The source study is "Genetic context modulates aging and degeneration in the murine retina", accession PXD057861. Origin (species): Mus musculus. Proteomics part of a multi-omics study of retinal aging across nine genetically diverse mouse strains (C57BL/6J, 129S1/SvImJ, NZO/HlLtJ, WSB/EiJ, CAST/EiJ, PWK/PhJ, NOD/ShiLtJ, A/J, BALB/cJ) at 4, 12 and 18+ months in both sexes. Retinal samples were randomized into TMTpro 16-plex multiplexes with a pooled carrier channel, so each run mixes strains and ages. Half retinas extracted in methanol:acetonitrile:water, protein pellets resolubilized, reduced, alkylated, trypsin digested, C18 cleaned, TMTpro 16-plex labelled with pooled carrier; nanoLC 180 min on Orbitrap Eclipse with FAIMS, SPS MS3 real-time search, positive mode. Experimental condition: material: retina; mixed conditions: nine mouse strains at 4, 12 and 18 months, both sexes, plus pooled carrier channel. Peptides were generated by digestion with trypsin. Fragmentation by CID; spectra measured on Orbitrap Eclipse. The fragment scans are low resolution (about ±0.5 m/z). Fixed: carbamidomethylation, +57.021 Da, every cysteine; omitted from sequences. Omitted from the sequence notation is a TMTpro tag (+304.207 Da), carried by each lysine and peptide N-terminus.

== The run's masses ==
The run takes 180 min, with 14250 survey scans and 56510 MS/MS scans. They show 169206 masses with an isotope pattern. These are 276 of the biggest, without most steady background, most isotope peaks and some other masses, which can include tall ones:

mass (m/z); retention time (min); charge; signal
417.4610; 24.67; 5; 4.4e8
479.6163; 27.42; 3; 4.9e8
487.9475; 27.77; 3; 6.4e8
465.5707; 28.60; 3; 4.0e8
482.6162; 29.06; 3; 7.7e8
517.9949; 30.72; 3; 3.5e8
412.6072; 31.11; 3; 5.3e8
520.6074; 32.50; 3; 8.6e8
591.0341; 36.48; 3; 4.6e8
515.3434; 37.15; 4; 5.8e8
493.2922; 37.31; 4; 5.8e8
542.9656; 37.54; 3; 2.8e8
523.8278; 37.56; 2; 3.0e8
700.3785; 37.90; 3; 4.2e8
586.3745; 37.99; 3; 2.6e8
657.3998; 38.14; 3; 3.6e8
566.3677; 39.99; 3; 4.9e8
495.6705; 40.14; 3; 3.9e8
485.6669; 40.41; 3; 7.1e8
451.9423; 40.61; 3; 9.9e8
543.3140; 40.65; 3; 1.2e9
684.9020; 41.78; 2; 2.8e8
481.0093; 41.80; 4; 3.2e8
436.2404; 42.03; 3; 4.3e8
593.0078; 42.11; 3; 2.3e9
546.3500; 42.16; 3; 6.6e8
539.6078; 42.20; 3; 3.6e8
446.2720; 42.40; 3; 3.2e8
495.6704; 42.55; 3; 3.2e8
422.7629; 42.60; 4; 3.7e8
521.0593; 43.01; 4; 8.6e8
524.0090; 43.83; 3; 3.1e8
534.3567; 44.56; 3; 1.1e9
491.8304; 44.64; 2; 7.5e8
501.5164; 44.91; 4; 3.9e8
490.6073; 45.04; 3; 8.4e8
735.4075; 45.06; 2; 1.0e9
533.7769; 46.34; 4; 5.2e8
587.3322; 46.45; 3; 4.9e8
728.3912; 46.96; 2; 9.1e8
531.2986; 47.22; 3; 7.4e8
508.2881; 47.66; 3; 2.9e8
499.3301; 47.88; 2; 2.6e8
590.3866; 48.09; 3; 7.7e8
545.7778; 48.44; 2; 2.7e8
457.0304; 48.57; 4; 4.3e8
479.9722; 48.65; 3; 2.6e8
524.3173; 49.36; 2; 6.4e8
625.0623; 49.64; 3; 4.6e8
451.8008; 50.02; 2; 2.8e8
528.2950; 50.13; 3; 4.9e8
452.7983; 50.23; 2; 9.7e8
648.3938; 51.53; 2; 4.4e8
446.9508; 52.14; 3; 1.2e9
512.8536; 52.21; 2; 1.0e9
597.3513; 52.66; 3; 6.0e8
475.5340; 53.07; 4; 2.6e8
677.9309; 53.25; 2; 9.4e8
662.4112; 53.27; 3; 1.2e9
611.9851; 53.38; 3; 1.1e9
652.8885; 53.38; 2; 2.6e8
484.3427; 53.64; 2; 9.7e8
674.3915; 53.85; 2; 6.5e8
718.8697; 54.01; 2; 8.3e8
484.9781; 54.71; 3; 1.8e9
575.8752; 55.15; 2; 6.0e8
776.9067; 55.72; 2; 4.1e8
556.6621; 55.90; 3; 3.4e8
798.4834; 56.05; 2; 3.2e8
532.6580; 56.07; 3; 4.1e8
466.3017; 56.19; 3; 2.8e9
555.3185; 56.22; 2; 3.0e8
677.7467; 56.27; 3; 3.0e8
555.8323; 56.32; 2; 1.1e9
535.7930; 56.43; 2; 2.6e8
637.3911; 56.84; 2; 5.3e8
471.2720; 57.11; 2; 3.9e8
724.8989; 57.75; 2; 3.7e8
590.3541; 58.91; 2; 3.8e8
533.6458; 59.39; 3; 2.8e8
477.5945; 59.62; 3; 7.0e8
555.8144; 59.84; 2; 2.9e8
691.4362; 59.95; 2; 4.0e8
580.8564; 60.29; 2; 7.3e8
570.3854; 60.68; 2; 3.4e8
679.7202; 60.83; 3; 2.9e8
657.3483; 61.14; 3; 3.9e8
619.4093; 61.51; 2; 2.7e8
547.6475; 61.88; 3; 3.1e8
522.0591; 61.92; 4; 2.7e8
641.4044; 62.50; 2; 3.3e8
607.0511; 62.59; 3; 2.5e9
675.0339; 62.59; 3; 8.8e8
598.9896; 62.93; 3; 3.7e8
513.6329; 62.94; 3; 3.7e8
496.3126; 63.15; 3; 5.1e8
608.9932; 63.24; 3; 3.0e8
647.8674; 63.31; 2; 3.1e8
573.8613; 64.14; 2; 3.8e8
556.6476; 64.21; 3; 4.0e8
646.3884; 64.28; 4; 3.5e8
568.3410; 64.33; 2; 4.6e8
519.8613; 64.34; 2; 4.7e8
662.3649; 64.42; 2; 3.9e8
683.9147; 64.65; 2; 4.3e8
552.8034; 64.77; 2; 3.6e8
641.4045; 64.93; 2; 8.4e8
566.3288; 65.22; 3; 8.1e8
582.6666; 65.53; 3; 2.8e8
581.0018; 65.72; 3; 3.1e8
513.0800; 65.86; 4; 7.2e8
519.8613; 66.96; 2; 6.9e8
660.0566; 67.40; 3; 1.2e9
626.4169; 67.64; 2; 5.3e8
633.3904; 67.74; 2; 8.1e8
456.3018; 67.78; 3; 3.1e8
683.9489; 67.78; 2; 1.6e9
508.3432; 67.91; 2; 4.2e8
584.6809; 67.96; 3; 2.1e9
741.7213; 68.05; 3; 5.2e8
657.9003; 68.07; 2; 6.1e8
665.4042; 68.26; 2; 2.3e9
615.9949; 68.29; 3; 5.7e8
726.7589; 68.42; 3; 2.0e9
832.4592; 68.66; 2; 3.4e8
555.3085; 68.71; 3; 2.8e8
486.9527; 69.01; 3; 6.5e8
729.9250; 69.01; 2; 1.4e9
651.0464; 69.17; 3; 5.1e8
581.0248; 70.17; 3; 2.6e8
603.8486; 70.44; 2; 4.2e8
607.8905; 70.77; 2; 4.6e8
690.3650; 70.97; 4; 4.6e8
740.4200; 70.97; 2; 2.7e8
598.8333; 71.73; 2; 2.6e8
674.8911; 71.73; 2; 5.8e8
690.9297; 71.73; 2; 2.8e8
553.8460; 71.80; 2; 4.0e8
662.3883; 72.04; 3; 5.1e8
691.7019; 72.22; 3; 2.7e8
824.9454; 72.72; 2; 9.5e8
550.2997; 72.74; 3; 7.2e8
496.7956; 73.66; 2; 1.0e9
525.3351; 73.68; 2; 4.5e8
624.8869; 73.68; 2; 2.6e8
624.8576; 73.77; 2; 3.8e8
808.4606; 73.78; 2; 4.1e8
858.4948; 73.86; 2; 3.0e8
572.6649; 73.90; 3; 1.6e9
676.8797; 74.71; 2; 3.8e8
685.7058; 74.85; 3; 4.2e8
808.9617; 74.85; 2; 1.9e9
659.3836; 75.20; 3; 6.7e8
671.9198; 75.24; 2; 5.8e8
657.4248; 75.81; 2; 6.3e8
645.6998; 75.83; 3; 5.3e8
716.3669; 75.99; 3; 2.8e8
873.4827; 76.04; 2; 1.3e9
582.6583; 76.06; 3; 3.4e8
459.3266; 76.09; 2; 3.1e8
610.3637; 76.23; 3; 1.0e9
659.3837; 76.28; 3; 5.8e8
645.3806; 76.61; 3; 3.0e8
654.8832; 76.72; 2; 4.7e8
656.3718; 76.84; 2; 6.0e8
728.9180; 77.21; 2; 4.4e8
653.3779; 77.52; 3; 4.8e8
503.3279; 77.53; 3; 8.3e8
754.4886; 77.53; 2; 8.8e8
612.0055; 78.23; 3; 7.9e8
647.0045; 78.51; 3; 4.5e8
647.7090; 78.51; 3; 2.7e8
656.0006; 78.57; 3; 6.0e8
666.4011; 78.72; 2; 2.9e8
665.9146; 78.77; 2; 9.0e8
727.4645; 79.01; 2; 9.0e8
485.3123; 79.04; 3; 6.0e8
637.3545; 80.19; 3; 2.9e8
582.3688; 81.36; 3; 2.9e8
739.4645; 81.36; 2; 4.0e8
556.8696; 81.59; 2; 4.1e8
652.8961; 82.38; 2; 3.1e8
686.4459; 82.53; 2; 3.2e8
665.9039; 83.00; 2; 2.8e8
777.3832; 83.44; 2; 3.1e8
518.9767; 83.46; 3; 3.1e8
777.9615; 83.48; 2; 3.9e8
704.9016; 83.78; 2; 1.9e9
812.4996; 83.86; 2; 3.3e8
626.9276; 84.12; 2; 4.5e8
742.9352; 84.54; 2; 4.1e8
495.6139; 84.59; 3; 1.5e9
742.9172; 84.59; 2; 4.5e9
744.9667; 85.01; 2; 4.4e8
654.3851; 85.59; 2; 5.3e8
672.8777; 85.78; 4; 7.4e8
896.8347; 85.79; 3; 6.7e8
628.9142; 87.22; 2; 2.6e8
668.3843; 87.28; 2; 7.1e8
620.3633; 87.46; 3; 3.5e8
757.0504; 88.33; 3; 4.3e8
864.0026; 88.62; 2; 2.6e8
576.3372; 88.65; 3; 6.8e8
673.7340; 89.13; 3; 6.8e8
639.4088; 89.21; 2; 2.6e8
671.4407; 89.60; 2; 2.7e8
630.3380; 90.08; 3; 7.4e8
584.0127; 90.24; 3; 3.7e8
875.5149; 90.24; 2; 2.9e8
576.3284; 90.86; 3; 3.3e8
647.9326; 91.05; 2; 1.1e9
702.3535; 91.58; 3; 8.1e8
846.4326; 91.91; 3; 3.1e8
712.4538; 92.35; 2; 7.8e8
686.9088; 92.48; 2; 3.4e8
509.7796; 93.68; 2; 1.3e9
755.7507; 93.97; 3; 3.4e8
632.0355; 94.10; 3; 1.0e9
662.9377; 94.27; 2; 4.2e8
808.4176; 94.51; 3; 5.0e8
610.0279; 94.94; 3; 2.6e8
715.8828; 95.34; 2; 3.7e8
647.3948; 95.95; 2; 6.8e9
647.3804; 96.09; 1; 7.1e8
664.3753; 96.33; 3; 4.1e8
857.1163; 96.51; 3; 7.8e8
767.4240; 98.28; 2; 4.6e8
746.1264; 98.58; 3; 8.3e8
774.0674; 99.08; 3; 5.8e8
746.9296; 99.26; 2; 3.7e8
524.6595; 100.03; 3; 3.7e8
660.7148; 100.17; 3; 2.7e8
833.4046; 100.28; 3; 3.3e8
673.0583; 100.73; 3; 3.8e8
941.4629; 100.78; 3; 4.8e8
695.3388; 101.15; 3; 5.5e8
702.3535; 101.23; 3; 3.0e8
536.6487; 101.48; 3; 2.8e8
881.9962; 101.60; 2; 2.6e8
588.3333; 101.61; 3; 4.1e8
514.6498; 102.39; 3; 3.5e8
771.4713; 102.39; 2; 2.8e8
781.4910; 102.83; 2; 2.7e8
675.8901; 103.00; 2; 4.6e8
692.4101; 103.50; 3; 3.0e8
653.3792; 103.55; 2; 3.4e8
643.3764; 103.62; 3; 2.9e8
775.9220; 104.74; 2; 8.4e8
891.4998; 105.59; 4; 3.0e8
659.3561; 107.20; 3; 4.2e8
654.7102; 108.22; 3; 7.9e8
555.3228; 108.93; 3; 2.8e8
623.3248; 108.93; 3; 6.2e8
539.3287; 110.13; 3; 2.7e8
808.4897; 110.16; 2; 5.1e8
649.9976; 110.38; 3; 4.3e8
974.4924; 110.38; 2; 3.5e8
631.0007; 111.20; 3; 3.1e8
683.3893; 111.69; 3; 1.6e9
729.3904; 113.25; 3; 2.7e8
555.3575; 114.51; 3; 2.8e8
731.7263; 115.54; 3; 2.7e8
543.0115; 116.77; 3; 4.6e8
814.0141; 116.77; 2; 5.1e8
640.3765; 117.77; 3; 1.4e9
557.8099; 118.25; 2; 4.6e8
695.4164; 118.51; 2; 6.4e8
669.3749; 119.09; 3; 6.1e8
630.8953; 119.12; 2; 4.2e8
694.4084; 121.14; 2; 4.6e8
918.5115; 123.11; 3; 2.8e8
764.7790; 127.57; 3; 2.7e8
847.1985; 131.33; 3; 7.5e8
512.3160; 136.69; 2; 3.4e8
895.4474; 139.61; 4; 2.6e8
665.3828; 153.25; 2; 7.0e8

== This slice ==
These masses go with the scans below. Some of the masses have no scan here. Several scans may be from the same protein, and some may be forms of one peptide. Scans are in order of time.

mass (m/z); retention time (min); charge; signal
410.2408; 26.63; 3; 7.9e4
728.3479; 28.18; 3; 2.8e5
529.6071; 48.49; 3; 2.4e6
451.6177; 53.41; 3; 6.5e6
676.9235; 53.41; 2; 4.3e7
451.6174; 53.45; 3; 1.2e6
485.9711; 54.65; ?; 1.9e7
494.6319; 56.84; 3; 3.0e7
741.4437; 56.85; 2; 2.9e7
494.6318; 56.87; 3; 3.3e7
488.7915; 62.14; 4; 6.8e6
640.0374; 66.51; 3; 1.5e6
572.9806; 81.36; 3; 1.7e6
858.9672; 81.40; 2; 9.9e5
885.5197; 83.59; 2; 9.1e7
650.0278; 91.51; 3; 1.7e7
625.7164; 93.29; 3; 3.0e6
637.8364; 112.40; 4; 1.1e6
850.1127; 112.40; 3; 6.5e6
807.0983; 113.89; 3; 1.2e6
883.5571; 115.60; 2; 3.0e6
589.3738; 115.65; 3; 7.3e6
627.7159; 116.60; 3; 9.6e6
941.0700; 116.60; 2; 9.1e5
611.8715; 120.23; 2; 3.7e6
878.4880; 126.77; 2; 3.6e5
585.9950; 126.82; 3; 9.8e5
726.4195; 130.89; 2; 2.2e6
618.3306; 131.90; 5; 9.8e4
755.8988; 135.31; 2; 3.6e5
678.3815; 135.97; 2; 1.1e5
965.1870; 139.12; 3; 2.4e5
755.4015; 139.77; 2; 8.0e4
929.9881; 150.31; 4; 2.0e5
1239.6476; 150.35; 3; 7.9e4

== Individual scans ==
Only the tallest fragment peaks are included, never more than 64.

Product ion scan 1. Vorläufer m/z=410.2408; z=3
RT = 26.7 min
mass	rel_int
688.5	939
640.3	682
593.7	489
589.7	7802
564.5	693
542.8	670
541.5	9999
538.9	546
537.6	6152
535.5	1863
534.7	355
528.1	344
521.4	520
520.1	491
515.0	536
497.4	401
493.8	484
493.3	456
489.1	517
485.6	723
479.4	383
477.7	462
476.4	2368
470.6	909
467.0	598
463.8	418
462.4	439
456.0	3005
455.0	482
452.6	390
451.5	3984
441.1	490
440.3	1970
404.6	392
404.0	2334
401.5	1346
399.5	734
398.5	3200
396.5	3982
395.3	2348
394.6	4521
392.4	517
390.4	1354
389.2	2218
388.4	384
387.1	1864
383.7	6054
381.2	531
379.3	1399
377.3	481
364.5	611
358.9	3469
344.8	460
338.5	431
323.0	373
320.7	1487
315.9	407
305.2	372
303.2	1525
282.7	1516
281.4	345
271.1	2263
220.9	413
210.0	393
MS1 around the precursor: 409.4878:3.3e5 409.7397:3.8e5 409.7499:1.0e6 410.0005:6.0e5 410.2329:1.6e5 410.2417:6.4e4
Marked peaks: [(271.1, "y4(2+)"), (303.2, "y2"), (320.7, "y5(2+)"), (377.3, "y6(2+)"), (395.3, "b5(2+)"), (440.3, "y3"), (476.4, "b2"), (541.5, "y4"), (688.5, "b4")]
Putative IDs:
1. GNLVTHQR (confidence 0.99)

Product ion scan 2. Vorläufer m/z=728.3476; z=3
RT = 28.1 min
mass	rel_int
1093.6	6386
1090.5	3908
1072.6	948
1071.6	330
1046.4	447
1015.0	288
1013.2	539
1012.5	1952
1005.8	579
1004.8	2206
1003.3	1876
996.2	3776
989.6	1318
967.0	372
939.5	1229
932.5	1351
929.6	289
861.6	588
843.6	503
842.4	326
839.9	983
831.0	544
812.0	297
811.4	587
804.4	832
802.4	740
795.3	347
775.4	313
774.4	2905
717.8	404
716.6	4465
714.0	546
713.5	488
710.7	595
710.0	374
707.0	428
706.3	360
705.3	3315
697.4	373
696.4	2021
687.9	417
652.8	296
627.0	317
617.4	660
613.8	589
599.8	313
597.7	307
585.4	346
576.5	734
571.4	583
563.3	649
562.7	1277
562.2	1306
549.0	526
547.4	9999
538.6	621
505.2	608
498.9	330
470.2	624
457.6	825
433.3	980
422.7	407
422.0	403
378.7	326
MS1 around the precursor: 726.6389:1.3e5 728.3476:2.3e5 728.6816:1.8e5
Marked peaks: [(433.3, "b1"), (498.9, "y9(2+)"), (505.2, "y4"), (547.4, "y10(2+)"), (562.2, "b2"), (696.4, "y14-H2O(2+)"), (705.3, "y6"), (706.3, "y6 M+1"), (774.4, "b4"), (775.4, "b4 M+1"), (804.4, "b13(2+)"), (811.4, "y16(2+)"), (839.9, "b14(2+)"), (842.4, "y7"), (861.6, "b5"), (932.5, "b6"), (939.5, "y8"), (989.6, "b7"), (996.2, "b17-H2O(2+) or y9"), (1004.8, "b17(2+)"), (1072.6, "b8-H2O"), (1090.5, "b8"), (1093.6, "y10")]
Putative IDs:
1. QEPDSAGTPGPHEASQDR (confidence 0.99)

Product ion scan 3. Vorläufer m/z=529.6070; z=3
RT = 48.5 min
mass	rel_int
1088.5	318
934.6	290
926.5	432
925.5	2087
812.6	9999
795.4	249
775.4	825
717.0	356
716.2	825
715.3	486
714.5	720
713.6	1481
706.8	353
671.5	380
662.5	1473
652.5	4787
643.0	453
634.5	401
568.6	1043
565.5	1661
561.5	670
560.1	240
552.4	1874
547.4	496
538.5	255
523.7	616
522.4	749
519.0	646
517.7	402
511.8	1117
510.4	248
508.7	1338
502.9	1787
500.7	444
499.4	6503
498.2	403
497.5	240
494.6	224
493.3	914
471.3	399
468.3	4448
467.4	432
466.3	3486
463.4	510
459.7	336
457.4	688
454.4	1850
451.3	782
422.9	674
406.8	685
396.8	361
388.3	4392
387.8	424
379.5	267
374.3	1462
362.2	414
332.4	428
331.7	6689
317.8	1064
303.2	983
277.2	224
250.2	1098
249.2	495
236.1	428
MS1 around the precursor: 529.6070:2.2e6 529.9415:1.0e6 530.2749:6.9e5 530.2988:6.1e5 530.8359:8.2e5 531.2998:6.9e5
Marked peaks: [(250.2, "b2(2+)"), (303.2, "y3"), (317.8, "y6-H2O(2+)"), (331.7, "b3(2+)"), (362.2, "b1"), (388.3, "b4(2+)"), (406.8, "y7(2+)"), (454.4, "y8-H2O(2+)"), (463.4, "y8(2+)"), (466.3, "y4"), (467.4, "y4 M+1"), (468.3, "b5(2+)"), (471.3, "a2"), (499.4, "b2"), (502.9, "b6-H2O(2+)"), (511.8, "b6(2+)"), (552.4, "b7-H2O(2+)"), (561.5, "b7(2+)"), (565.5, "y5"), (643.0, "b8(2+)"), (652.5, "y6"), (662.5, "b3"), (671.5, "b9(2+)"), (775.4, "b4"), (812.6, "y7"), (925.5, "y8"), (926.5, "y8 M+1"), (1088.5, "y9")]
Putative IDs:
1. GHYLCSVYGAR (confidence 0.99)

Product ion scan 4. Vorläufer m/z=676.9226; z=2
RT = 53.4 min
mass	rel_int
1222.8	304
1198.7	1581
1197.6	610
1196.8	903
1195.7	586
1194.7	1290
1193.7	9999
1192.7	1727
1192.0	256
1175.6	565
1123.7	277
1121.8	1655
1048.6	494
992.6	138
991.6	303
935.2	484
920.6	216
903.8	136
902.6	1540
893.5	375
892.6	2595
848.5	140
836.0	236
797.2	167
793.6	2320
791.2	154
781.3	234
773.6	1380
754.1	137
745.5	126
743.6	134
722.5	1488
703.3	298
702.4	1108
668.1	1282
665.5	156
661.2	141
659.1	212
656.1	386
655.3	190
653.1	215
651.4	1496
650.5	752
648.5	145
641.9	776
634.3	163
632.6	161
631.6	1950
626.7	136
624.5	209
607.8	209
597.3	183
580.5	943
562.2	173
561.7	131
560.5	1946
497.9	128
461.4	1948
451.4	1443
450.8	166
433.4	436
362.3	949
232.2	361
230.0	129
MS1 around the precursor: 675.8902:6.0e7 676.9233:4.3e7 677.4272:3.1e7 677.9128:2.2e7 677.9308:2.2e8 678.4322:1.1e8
Marked peaks: [(362.3, "b1"), (451.4, "y1"), (461.4, "b2"), (560.5, "b3"), (561.7, "b3 M+1"), (580.5, "y2"), (631.6, "b4"), (632.6, "b4 M+1"), (651.4, "y3"), (668.1, "precursor-H2O(2+)"), (702.4, "b5"), (703.3, "b5 M+1"), (722.5, "y4"), (773.6, "b6"), (793.6, "y5"), (892.6, "y6"), (893.5, "y6 M+1"), (902.6, "b7"), (991.6, "y7"), (992.6, "y7 M+1")]
Putative IDs:
1. GVVAAAEK (confidence 0.99)

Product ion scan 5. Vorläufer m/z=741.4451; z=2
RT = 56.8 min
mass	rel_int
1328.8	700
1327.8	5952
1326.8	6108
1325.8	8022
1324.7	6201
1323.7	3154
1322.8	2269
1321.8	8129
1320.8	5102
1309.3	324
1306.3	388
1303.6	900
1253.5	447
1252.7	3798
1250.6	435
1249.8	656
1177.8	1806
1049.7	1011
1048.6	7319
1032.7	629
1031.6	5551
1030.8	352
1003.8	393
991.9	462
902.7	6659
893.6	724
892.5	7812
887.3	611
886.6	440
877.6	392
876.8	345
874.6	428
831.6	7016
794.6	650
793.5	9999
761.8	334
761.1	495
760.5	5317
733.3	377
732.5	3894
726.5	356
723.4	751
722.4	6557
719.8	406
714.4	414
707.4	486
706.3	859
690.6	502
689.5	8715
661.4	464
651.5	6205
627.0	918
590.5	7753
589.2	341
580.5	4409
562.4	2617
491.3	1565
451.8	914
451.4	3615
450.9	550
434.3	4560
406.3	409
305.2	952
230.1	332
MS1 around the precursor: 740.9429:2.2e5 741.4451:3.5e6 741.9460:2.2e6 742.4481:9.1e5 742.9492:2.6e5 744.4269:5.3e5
Compared with scan 4, this peptide measures about 129.05 Da heavier. Shared peaks include that scan's y1, y2, y3, y4, y5 and y6. Shifted by that mass: scan 4's b1 to 491.3 (b2 here), b2 to 590.5 (b3 here), b3 to 689.5 (b4 here), b4 to 760.5 (b5 here), b5 to 831.6 (b6 here).
Marked peaks: [(406.3, "a1"), (434.3, "b1"), (451.4, "y1"), (491.3, "b2"), (562.4, "a3 or y2-H2O"), (580.5, "y2"), (590.5, "b3"), (651.5, "y3"), (661.4, "a4"), (689.5, "b4"), (690.6, "b4 M+1"), (722.4, "y4"), (723.4, "y4 M+1"), (732.5, "precursor-H2O(2+)"), (760.5, "b5"), (793.5, "y5"), (794.6, "y5 M+1"), (831.6, "b6"), (892.5, "y6"), (893.6, "y6 M+1"), (902.7, "b7"), (1031.6, "b8"), (1032.7, "b8 M+1"), (1048.6, "y8"), (1049.7, "y8 M+1")]
Putative IDs:
1. EGVVAAAEK (confidence 0.99)

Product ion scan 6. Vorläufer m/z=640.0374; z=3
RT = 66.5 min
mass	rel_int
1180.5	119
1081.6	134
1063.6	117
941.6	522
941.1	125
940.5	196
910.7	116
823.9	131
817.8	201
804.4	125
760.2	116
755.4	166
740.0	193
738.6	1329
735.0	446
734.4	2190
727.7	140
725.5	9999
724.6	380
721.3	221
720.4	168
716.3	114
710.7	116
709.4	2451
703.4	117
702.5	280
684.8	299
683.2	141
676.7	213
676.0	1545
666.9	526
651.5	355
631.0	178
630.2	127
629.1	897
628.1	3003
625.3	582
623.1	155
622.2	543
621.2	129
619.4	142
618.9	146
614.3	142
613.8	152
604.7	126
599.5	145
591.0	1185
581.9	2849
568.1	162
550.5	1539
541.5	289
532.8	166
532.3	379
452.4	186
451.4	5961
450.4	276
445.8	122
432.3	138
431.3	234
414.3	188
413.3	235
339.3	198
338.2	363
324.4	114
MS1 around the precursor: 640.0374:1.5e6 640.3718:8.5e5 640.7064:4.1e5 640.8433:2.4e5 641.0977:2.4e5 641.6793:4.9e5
Marked peaks: [(451.4, "y1"), (452.4, "y1 M+1"), (541.5, "b8(2+)"), (550.5, "y2"), (581.9, "b9-H2O(2+)"), (651.5, "y3"), (676.0, "b11-H2O(2+)"), (721.3, "b4"), (725.5, "b12-H2O(2+)"), (734.4, "b12(2+)"), (738.6, "y4")]
Putative IDs:
1. TDSITTGTVSTVK (confidence 0.99)

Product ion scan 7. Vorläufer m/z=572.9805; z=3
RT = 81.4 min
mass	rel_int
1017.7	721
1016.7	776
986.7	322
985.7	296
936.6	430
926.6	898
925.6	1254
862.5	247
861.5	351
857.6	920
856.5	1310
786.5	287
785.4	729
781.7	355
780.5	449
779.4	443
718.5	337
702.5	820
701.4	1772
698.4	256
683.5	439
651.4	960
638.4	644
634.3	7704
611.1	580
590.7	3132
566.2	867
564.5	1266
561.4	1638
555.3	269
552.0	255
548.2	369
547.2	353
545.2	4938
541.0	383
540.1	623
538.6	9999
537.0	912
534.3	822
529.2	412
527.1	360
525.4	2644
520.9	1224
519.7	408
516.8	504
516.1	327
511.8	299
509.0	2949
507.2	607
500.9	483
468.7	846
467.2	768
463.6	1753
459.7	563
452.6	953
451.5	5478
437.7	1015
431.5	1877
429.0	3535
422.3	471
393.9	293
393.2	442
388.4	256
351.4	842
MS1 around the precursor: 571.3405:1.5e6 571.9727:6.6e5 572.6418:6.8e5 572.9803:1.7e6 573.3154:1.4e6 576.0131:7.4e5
Marked peaks: [(351.4, "y3(2+)"), (429.0, "b5(2+)"), (431.5, "y4(2+)"), (451.5, "y1"), (452.6, "y1 M+1"), (509.0, "b6(2+)"), (538.6, "y2"), (590.7, "b7(2+)"), (634.3, "b8(2+)"), (638.4, "b3"), (683.5, "y3-H2O"), (701.4, "y3"), (702.5, "y3 M+1"), (785.4, "b4"), (786.5, "b4 M+1"), (856.5, "b5"), (857.6, "b5 M+1"), (861.5, "y4"), (862.5, "y4 M+1"), (1016.7, "b6")]
Putative IDs:
1. AVYFACYSK (confidence 0.99)

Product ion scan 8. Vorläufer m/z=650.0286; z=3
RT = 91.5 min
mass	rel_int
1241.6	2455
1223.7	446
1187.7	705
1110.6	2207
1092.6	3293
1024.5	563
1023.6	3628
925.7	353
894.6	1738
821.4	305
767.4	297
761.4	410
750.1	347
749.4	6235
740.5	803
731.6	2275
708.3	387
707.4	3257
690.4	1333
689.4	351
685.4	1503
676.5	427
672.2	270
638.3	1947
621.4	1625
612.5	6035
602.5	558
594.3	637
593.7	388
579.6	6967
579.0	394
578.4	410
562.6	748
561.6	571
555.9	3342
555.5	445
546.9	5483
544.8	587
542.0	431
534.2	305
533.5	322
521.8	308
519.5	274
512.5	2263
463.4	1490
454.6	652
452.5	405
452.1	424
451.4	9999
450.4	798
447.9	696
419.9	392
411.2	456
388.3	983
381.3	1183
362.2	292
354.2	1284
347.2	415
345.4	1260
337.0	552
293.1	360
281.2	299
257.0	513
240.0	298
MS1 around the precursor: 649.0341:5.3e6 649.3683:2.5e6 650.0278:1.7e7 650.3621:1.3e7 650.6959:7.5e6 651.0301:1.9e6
Marked peaks: [(354.2, "y3(2+)"), (419.9, "y4(2+)"), (447.9, "b5(2+)"), (451.4, "y1"), (463.4, "y5(2+)"), (512.5, "b6(2+)"), (546.9, "b7-H2O(2+)"), (555.9, "b7(2+)"), (579.6, "y2"), (602.5, "b3"), (612.5, "b8-H2O(2+)"), (621.4, "b8(2+)"), (676.5, "b9-H2O(2+)"), (685.4, "b9(2+)"), (689.4, "y3-H2O"), (690.4, "y3-NH3"), (707.4, "y3"), (708.3, "y3 M+1"), (731.6, "b4"), (740.5, "b10-H2O(2+)"), (749.4, "b10(2+)"), (894.6, "b5"), (925.7, "y5"), (1023.6, "b6"), (1024.5, "b6 M+1"), (1110.6, "b7"), (1223.7, "b8-H2O"), (1241.6, "b8")]
Putative IDs:
1. ILAEYESMQQK (confidence 0.99)

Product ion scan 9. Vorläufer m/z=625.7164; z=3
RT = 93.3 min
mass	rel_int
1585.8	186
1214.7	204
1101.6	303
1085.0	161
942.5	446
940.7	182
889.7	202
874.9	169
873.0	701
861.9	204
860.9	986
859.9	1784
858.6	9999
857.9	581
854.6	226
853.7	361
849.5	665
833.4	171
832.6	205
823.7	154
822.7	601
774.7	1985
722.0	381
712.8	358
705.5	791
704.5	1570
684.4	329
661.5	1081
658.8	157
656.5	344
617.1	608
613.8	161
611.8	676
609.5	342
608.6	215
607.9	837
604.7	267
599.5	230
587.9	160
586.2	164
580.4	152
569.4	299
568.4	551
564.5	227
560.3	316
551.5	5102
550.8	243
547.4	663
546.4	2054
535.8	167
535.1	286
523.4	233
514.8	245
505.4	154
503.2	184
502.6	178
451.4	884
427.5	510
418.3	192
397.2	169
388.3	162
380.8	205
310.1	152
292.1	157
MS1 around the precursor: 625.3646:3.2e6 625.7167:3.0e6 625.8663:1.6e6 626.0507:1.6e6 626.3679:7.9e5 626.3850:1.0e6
Marked peaks: [(380.8, "b3(2+)"), (451.4, "y1"), (546.4, "y2-H2O"), (551.5, "b6(2+)"), (564.5, "y2"), (607.9, "b7(2+)"), (656.5, "b8(2+)"), (661.5, "y3"), (774.7, "y4"), (889.7, "y5"), (1101.6, "b6"), (1214.7, "b7")]
Putative IDs:
1. WLRPEDLPIK (confidence 0.99)

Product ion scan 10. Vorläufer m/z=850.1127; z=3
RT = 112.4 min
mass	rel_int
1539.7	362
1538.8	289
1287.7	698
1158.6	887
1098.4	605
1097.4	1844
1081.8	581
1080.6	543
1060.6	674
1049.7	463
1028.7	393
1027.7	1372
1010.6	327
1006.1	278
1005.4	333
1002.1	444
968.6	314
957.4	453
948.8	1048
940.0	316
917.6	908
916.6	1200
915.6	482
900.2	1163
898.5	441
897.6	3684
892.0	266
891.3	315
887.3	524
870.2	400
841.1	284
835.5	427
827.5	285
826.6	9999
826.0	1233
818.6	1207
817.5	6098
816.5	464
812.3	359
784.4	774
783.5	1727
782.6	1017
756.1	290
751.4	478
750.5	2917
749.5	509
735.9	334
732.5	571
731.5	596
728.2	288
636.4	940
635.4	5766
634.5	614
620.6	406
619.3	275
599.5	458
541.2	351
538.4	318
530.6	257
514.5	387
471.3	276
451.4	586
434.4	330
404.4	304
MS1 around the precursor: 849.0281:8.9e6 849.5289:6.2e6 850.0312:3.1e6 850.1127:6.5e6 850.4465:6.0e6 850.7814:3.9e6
Marked peaks: [(451.4, "y1"), (538.4, "y2"), (619.3, "a3"), (635.4, "y3"), (636.4, "y3 M+1"), (750.5, "y4"), (751.4, "y4 M+1"), (817.5, "b5"), (818.6, "b5 M+1"), (826.6, "b12(2+)"), (897.6, "y5"), (898.5, "y5 M+1"), (900.2, "b13(2+)"), (948.8, "b14-H2O(2+)"), (1010.6, "b7-NH3"), (1027.7, "b7"), (1028.7, "b7 M+1"), (1060.6, "y6"), (1158.6, "b8"), (1287.7, "b9")]
Putative IDs:
1. EVNGLPIMESNYFDPSK (confidence 0.99)

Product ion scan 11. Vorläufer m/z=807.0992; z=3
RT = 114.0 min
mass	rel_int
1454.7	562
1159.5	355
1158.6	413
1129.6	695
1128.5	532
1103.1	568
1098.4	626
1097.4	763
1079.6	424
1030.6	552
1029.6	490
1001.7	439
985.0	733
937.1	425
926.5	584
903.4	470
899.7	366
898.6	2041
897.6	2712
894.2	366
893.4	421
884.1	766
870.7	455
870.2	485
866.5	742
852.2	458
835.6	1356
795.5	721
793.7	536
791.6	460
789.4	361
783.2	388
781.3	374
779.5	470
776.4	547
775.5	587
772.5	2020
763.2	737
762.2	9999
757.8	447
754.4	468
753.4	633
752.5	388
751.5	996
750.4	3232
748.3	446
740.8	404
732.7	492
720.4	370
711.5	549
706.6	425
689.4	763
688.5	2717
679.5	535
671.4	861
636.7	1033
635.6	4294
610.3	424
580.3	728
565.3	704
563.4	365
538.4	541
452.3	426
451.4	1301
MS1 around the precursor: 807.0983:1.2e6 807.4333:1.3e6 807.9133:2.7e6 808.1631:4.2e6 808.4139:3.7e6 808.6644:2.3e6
Against scan 10, the neutral mass is about 129.04 Da lighter. Recurring here: that scan's y1, y2, y3, y4 and y5. Moved by the same mass, divided by the ion's charge: that scan's b5 to 688.5 (b4 here), b8 to 1029.6 (b7 here), b12(2+) to 762.2 (b11(2+) here), b13(2+) to 835.6 (b12(2+) here).
Marked peaks: [(451.4, "y1"), (452.3, "y1 M+1"), (538.4, "y2"), (635.6, "y3"), (636.7, "y3 M+1"), (671.4, "b10-H2O(2+) or b4-NH3"), (688.5, "b4"), (689.4, "b4 M+1"), (750.4, "y4"), (751.5, "y4 M+1"), (762.2, "b11(2+)"), (835.6, "b12(2+)"), (866.5, "y12(2+)"), (870.7, "a6"), (897.6, "y5"), (1029.6, "b7")]
Putative IDs:
1. VNGLPIMESNYFDPSK (confidence 0.99)

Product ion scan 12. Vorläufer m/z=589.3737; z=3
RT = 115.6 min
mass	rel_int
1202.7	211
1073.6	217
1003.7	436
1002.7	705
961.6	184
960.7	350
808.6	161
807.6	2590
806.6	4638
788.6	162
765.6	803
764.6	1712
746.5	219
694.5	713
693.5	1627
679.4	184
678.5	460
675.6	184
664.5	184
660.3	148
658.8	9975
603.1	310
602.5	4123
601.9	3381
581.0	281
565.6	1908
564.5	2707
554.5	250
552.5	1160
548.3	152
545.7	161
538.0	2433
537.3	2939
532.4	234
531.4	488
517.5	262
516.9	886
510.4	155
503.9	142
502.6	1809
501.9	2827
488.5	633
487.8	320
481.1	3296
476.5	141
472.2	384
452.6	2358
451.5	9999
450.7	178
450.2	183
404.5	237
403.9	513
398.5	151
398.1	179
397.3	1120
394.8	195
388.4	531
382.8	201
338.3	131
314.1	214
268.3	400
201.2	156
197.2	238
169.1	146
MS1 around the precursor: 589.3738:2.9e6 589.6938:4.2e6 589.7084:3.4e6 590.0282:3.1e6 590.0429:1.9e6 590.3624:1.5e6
Marked peaks: [(382.8, "y4(2+)"), (451.5, "y1"), (481.1, "y6(2+)"), (501.9, "b6(2+)"), (531.4, "b2"), (532.4, "b2 M+1"), (537.3, "b7(2+)"), (564.5, "y2"), (601.9, "b8(2+)"), (658.8, "b9(2+)"), (678.5, "b3"), (679.4, "b3 M+1"), (693.5, "y3"), (694.5, "y3 M+1"), (746.5, "y4-H2O"), (764.6, "y4"), (765.6, "y4 M+1"), (806.6, "b4"), (807.6, "b4 M+1"), (960.7, "y6"), (961.6, "y6 M+1"), (1002.7, "b6"), (1003.7, "b6 M+1"), (1202.7, "b8")]
Putative IDs:
1. LLFQPVAELK (confidence 0.99)

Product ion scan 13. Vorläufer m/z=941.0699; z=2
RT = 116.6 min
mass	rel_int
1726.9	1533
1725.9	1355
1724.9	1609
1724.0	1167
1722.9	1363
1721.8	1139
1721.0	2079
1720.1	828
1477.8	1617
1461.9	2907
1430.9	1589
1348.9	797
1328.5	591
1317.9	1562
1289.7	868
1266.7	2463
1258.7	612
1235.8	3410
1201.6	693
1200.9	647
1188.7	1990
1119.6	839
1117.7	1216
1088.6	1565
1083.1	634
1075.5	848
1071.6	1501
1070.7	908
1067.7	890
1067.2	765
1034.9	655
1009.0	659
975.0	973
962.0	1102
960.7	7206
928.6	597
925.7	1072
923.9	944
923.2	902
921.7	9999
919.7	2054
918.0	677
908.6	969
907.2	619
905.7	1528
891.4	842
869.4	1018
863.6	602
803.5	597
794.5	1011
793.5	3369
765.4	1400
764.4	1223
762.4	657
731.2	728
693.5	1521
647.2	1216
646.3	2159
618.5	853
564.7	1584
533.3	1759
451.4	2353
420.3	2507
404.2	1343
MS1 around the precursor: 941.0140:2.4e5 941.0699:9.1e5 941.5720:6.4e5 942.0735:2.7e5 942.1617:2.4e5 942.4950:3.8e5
Compared with scan 12, the neutral mass is about 115.03 Da heavier. The peaks in common include scan 12's y1, y3, y4 and y6. Shifted by that mass: scan 12's b3 to 793.5 (b4 here), b4 to 921.7 (b5 here), b6 to 1117.7 (b7 here), b8 to 1317.9 (b9 here).
Marked peaks: [(420.3, "b1"), (451.4, "y1"), (533.3, "b2"), (618.5, "a3"), (693.5, "y3"), (764.4, "y4"), (793.5, "b4"), (794.5, "b4 M+1"), (863.6, "y5"), (921.7, "b5"), (960.7, "y6"), (1070.7, "y7-H2O"), (1088.6, "y7"), (1117.7, "b7"), (1188.7, "b8"), (1235.8, "y8"), (1317.9, "b9"), (1348.9, "y9"), (1430.9, "b10"), (1461.9, "y10")]
Putative IDs:
1. DLLFQPVAELK (confidence 0.99)

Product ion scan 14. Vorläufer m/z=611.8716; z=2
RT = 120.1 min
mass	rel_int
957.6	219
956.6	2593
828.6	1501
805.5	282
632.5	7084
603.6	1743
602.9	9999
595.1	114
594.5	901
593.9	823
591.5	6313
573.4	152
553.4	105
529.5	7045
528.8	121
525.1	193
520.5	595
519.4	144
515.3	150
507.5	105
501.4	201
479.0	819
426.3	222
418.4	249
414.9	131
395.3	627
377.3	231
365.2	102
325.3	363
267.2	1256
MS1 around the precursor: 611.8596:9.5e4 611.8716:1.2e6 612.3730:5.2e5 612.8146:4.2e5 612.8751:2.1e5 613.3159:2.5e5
Marked peaks: [(267.2, "y2"), (377.3, "y3-H2O"), (395.3, "y3"), (418.4, "b1"), (501.4, "b2-H2O"), (519.4, "b2"), (591.5, "y5"), (602.9, "precursor-H2O(2+)"), (632.5, "b3"), (805.5, "y7"), (828.6, "b5"), (956.6, "b6"), (957.6, "b6 M+1")]
Putative IDs:
1. ITIPVQTF (confidence 0.99)

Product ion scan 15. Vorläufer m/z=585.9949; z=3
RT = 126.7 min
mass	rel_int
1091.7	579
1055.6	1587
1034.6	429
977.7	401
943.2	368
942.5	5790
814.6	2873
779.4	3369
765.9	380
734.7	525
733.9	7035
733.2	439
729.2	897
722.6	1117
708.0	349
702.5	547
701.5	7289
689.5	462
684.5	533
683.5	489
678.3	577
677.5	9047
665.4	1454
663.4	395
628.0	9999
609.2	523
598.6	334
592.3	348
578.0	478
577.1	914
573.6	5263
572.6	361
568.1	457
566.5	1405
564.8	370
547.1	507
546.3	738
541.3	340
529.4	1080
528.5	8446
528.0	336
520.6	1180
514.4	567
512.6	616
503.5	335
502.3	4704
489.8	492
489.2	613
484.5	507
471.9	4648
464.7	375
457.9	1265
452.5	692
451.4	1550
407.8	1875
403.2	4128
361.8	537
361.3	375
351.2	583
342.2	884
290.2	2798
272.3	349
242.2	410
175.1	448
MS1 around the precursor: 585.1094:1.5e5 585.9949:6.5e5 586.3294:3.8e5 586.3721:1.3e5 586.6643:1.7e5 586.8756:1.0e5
Marked peaks: [(175.1, "y1"), (290.2, "y2"), (342.2, "y6-H2O(2+)"), (351.2, "y6(2+)"), (403.2, "y3"), (407.8, "y7(2+)"), (471.9, "b6(2+)"), (489.2, "y8(2+)"), (502.3, "y4"), (503.5, "y4 M+1"), (528.5, "b7(2+)"), (546.3, "y10(2+)"), (566.5, "b2"), (573.6, "y5"), (592.3, "b8(2+)"), (628.0, "b9(2+)"), (665.4, "b3"), (677.5, "b10(2+)"), (701.5, "y6"), (702.5, "y6 M+1"), (722.6, "b4"), (733.9, "b11(2+)"), (779.4, "b5"), (814.6, "y7"), (942.5, "b6"), (977.7, "y8"), (1034.6, "y9"), (1055.6, "b7"), (1091.7, "y10")]
Putative IDs:
1. FNVGGYIQAVLDR (confidence 0.99)

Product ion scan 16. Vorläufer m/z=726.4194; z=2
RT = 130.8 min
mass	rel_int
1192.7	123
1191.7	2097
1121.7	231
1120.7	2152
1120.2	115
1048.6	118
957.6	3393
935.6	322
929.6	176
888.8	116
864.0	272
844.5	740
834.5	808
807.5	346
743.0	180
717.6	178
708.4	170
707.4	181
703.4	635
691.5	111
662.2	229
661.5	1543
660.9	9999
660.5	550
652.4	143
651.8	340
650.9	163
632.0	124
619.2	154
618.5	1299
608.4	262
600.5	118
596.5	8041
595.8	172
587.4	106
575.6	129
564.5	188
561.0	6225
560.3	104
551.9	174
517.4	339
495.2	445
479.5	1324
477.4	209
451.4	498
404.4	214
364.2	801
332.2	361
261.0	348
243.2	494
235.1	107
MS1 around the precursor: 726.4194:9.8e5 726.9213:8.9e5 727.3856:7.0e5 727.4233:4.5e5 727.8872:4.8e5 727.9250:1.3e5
Marked peaks: nothing assigned
Putative IDs: no reliable match

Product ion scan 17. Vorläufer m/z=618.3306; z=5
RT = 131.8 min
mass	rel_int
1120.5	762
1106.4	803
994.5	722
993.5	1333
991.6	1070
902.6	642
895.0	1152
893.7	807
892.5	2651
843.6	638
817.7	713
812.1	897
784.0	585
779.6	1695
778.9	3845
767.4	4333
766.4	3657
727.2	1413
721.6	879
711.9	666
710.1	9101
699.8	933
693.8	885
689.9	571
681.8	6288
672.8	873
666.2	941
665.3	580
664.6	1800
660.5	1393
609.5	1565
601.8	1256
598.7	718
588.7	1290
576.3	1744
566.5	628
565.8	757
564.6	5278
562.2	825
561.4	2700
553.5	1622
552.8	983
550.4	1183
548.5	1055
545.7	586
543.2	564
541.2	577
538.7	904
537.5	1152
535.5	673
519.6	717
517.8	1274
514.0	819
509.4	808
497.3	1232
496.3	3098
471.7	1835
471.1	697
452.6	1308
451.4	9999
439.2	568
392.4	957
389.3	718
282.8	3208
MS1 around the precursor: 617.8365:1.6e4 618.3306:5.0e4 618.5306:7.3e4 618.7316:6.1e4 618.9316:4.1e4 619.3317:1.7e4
Marked peaks: [(282.8, "y2(2+)"), (451.4, "y1"), (452.6, "y1 M+1"), (537.5, "y6(2+)"), (564.6, "y2"), (664.6, "b3"), (666.2, "y8(2+)"), (681.8, "b9(2+)"), (710.1, "b10(2+)"), (766.4, "b11(2+)"), (778.9, "y10(2+)"), (892.5, "b5"), (991.6, "b6")]
Putative IDs:
1. LMDLDVEQLGIPEQEYSCVIK (confidence 0.99)

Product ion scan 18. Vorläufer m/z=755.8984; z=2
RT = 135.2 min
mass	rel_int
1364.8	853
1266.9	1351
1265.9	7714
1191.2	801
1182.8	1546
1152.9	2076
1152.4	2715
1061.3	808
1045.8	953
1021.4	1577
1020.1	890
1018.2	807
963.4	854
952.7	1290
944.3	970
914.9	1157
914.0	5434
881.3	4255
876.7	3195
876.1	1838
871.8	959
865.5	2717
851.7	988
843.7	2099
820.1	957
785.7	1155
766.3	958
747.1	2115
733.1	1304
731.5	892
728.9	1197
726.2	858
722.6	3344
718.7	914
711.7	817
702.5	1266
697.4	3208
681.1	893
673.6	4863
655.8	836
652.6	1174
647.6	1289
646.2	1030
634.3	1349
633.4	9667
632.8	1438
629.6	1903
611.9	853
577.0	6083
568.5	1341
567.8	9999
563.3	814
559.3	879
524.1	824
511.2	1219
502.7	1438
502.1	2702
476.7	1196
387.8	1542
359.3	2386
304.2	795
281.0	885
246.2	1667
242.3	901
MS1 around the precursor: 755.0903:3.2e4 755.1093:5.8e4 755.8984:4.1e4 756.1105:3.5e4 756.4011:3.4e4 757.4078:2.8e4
Marked peaks: [(246.2, "y2"), (359.3, "y3"), (559.3, "y5"), (646.2, "y6"), (747.1, "precursor-H2O(2+)"), (766.3, "b3"), (865.5, "b4"), (952.7, "b5"), (1265.9, "b8"), (1266.9, "b8 M+1")]
Putative IDs:
1. WDCVSSILQV (confidence 0.99)

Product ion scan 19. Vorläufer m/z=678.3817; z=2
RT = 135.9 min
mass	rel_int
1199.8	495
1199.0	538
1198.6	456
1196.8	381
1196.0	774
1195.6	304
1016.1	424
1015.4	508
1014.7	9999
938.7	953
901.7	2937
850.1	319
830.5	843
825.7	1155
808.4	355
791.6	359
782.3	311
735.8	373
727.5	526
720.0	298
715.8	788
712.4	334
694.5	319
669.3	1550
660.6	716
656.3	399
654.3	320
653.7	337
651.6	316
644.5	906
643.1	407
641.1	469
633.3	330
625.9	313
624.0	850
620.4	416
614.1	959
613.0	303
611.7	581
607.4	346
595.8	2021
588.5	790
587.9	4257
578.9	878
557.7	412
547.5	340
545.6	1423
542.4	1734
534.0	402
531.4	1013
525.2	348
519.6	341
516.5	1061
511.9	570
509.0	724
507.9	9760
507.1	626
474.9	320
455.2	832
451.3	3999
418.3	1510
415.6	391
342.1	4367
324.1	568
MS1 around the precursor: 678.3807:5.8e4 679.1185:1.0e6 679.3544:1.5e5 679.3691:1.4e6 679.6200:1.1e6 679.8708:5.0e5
Marked peaks: [(324.1, "y2-H2O"), (342.1, "y2"), (418.3, "b1"), (455.2, "y3"), (531.4, "b2"), (644.5, "b3"), (669.3, "precursor-H2O(2+)"), (712.4, "y6"), (830.5, "b5"), (901.7, "b6"), (938.7, "y8"), (1014.7, "b7")]
Putative IDs:
1. LILADALCY (confidence 0.99)

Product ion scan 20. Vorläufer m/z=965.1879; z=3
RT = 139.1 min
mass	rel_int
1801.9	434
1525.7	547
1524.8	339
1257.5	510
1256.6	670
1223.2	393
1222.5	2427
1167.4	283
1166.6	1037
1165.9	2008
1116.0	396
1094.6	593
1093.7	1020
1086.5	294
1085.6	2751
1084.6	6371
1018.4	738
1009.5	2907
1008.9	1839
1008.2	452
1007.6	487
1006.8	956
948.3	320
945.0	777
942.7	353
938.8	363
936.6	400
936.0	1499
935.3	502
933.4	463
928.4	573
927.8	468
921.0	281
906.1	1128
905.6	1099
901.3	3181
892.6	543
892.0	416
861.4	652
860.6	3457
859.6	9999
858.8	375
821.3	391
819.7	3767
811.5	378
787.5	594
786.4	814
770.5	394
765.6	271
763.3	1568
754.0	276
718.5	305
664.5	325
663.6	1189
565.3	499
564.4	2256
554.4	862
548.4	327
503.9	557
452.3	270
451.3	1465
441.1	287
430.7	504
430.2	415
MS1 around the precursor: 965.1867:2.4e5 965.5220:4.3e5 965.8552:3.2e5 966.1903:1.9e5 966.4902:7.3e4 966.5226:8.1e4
Marked peaks: [(451.3, "y1"), (452.3, "y1 M+1"), (503.9, "y6(2+)"), (564.4, "y2 or b3"), (663.6, "y3"), (664.5, "y3 M+1"), (754.0, "b12-H2O(2+)"), (763.3, "b12(2+)"), (765.6, "b5"), (819.7, "b13(2+)"), (859.6, "y5"), (860.6, "y5 M+1"), (892.0, "b14-H2O(2+)"), (901.3, "b14(2+)"), (905.6, "y13(2+)"), (928.4, "b6"), (1006.8, "y6"), (1007.6, "y6 M+1"), (1008.9, "b16-H2O(2+)"), (1084.6, "b8"), (1085.6, "b8 M+1"), (1093.7, "y7"), (1094.6, "y7 M+1"), (1116.0, "b18(2+)"), (1165.9, "y18(2+) or b19(2+)"), (1222.5, "b20(2+)"), (1256.6, "y8"), (1257.5, "y8 M+1"), (1524.8, "b12")]
Putative IDs:
1. SDGNSYGVPDDLLYSFPVVIK (confidence 0.99)

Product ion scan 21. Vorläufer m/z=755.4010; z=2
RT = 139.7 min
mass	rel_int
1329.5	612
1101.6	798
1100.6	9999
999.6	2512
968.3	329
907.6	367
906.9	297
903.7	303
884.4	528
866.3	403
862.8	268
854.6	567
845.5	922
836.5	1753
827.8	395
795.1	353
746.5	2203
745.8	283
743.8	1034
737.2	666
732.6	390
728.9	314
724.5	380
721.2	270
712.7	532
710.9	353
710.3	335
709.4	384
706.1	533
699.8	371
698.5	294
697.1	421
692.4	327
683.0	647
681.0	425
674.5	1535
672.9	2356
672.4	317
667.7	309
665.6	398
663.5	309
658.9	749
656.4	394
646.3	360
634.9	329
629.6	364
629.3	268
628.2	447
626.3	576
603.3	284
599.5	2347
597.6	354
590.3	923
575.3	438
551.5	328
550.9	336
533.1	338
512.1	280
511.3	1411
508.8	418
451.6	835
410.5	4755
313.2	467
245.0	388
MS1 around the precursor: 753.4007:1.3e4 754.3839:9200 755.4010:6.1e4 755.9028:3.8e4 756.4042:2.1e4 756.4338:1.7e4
Marked peaks: [(313.2, "y2"), (410.5, "y3"), (511.3, "y4"), (626.3, "b3"), (656.4, "y5-H2O"), (674.5, "y5"), (746.5, "precursor-H2O(2+)"), (836.5, "b5"), (884.4, "y7"), (999.6, "b6"), (1100.6, "b7"), (1101.6, "b7 M+1")]
Putative IDs:
1. GYTPIYTPFF (confidence 0.99)

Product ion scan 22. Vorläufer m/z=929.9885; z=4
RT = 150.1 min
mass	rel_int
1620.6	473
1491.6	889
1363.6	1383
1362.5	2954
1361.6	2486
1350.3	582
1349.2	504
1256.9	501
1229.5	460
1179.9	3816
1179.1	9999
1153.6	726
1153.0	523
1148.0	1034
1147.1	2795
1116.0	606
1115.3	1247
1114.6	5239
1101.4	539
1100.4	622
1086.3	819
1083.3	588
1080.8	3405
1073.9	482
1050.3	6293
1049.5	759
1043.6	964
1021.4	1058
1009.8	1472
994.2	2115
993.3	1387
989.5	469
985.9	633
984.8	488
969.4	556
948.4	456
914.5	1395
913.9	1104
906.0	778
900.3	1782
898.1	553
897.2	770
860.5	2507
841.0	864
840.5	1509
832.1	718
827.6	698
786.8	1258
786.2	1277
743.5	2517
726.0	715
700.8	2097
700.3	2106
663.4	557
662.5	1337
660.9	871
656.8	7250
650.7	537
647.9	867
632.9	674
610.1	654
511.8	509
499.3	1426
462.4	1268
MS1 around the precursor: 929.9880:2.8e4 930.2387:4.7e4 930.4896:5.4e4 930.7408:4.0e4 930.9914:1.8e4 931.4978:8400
Marked peaks: [(462.4, "y4"), (499.3, "b3(2+)"), (660.9, "b6(2+)"), (840.5, "b9(2+)"), (914.5, "b10(2+)"), (993.3, "b12(2+)"), (1021.4, "y9"), (1114.6, "b14(2+)"), (1179.1, "b15(2+)"), (1361.6, "y13")]
Putative IDs:
1. FLKPLIETEFSALEEPGGESELTESLQD (confidence 0.90)

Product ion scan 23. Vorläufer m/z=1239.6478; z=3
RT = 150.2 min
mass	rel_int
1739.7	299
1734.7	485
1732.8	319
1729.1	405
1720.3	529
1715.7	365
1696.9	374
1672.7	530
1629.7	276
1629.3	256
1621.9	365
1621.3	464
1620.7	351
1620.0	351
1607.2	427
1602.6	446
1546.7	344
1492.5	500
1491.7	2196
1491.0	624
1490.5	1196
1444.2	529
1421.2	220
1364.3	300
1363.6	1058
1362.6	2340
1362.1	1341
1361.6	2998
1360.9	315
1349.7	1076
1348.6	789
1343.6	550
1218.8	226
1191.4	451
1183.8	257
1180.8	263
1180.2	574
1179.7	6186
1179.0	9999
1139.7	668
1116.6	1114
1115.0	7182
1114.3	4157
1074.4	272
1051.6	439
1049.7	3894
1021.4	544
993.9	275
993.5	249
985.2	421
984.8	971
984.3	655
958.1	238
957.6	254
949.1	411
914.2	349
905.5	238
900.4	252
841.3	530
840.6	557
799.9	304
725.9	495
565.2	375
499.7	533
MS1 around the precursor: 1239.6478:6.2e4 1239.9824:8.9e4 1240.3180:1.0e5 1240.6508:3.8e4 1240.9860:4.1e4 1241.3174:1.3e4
Same neutral mass as scan 22, in a different charge state and at about the same time. The peaks in common include scan 22's b9(2+), b10(2+), b14(2+), b15(2+), y9 and y13.
Marked peaks: [(565.2, "b2"), (840.6, "b9(2+)"), (914.2, "b10(2+)"), (957.6, "b11(2+)"), (1021.4, "y9"), (1049.7, "b13(2+)"), (1114.3, "b14(2+)"), (1179.0, "b15(2+)"), (1179.7, "a5"), (1343.6, "y13-H2O"), (1348.6, "b19(2+)"), (1361.6, "y13"), (1490.5, "y14"), (1732.8, "y16")]
Putative IDs:
1. FLKPLIETEFSALEEPGGESELTESLQD (confidence 0.90)

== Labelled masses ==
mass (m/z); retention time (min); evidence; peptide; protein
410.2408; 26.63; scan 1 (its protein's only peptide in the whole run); GNLVTHQR; Znf32 (rests on one peptide)
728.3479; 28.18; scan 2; QEPDSAGTPGPHEASQDR; Casz1
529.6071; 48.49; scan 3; GHYLCSVYGAR; Dhrs1
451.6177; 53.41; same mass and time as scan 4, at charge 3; GVVAAAEK; Sncb (or a close relative)
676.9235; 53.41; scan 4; GVVAAAEK; Sncb (or a close relative)
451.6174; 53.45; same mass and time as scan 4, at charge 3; GVVAAAEK; Sncb (or a close relative)
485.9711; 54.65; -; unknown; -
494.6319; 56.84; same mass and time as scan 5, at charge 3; EGVVAAAEK; Sncb (or a close relative)
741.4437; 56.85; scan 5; EGVVAAAEK; Sncb (or a close relative)
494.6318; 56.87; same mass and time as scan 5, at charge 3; EGVVAAAEK; Sncb (or a close relative)
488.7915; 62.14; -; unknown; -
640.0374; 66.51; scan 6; TDSITTGTVSTVK; Casz1
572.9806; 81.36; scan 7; AVYFACYSK; Slc25a33
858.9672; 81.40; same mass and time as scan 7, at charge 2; AVYFACYSK; Slc25a33
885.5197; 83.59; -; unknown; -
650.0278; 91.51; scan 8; ILAEYESMQQK; Cnga1
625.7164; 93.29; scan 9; WLRPEDLPIK; Sars1
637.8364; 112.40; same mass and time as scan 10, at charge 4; EVNGLPIMESNYFDPSK; Ndufb11
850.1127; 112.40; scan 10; EVNGLPIMESNYFDPSK; Ndufb11
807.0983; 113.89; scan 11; VNGLPIMESNYFDPSK; Ndufb11
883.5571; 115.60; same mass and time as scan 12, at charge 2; LLFQPVAELK; Pfkp
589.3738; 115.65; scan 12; LLFQPVAELK; Pfkp
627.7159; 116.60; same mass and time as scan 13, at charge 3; DLLFQPVAELK; Pfkp
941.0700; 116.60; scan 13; DLLFQPVAELK; Pfkp
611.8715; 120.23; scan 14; ITIPVQTF; Gfap
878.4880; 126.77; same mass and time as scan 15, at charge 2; FNVGGYIQAVLDR; Pygm
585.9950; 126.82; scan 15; FNVGGYIQAVLDR; Pygm
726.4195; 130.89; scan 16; unknown; -
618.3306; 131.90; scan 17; LMDLDVEQLGIPEQEYSCVIK; Pcna
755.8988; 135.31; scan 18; WDCVSSILQV; Pfkp
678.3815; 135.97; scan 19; LILADALCY; Lap3
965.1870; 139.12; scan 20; SDGNSYGVPDDLLYSFPVVIK; Mdh1
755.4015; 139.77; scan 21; GYTPIYTPFF; Sars1
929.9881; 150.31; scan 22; FLKPLIETEFSALEEPGGESELTESLQD; Cnga1
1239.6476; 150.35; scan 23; FLKPLIETEFSALEEPGGESELTESLQD; Cnga1

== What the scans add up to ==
- Scans 2 and 6: 2 peptides of Zinc finger protein castor homolog 1 (Casz1, Q9CWL2). These scans cover residues 434-446 and 912-929 of its 1761 residues.
- Scans 4 and 5: 2 peptides of Beta-synuclein (Sncb, Q91ZZ3). These scans cover residues 13-21 of its 133 residues. Each could also come from a close relative.
- Scans 8, 22 and 23: 2 peptides of Cyclic nucleotide-gated channel alpha-1 (Cnga1, P29974). These scans cover residues 636-646 and 657-684 of its 684 residues.
- Scans 9 and 21: 2 peptides of Serine--tRNA ligase, cytoplasmic (Sars1, P26638). These scans cover residues 219-228 and 284-293 of its 512 residues.
- Scans 10 and 11: 2 peptides of NADH dehydrogenase [ubiquinone] 1 beta subcomplex subunit 11, mitochondrial (Ndufb11, O09111). These scans cover residues 128-144 of its 151 residues.
- Scans 12, 13 and 18: 3 peptides of ATP-dependent 6-phosphofructokinase, platelet type (Pfkp, Q9WUA3). These scans cover residues 78-87 and 725-735 of its 784 residues.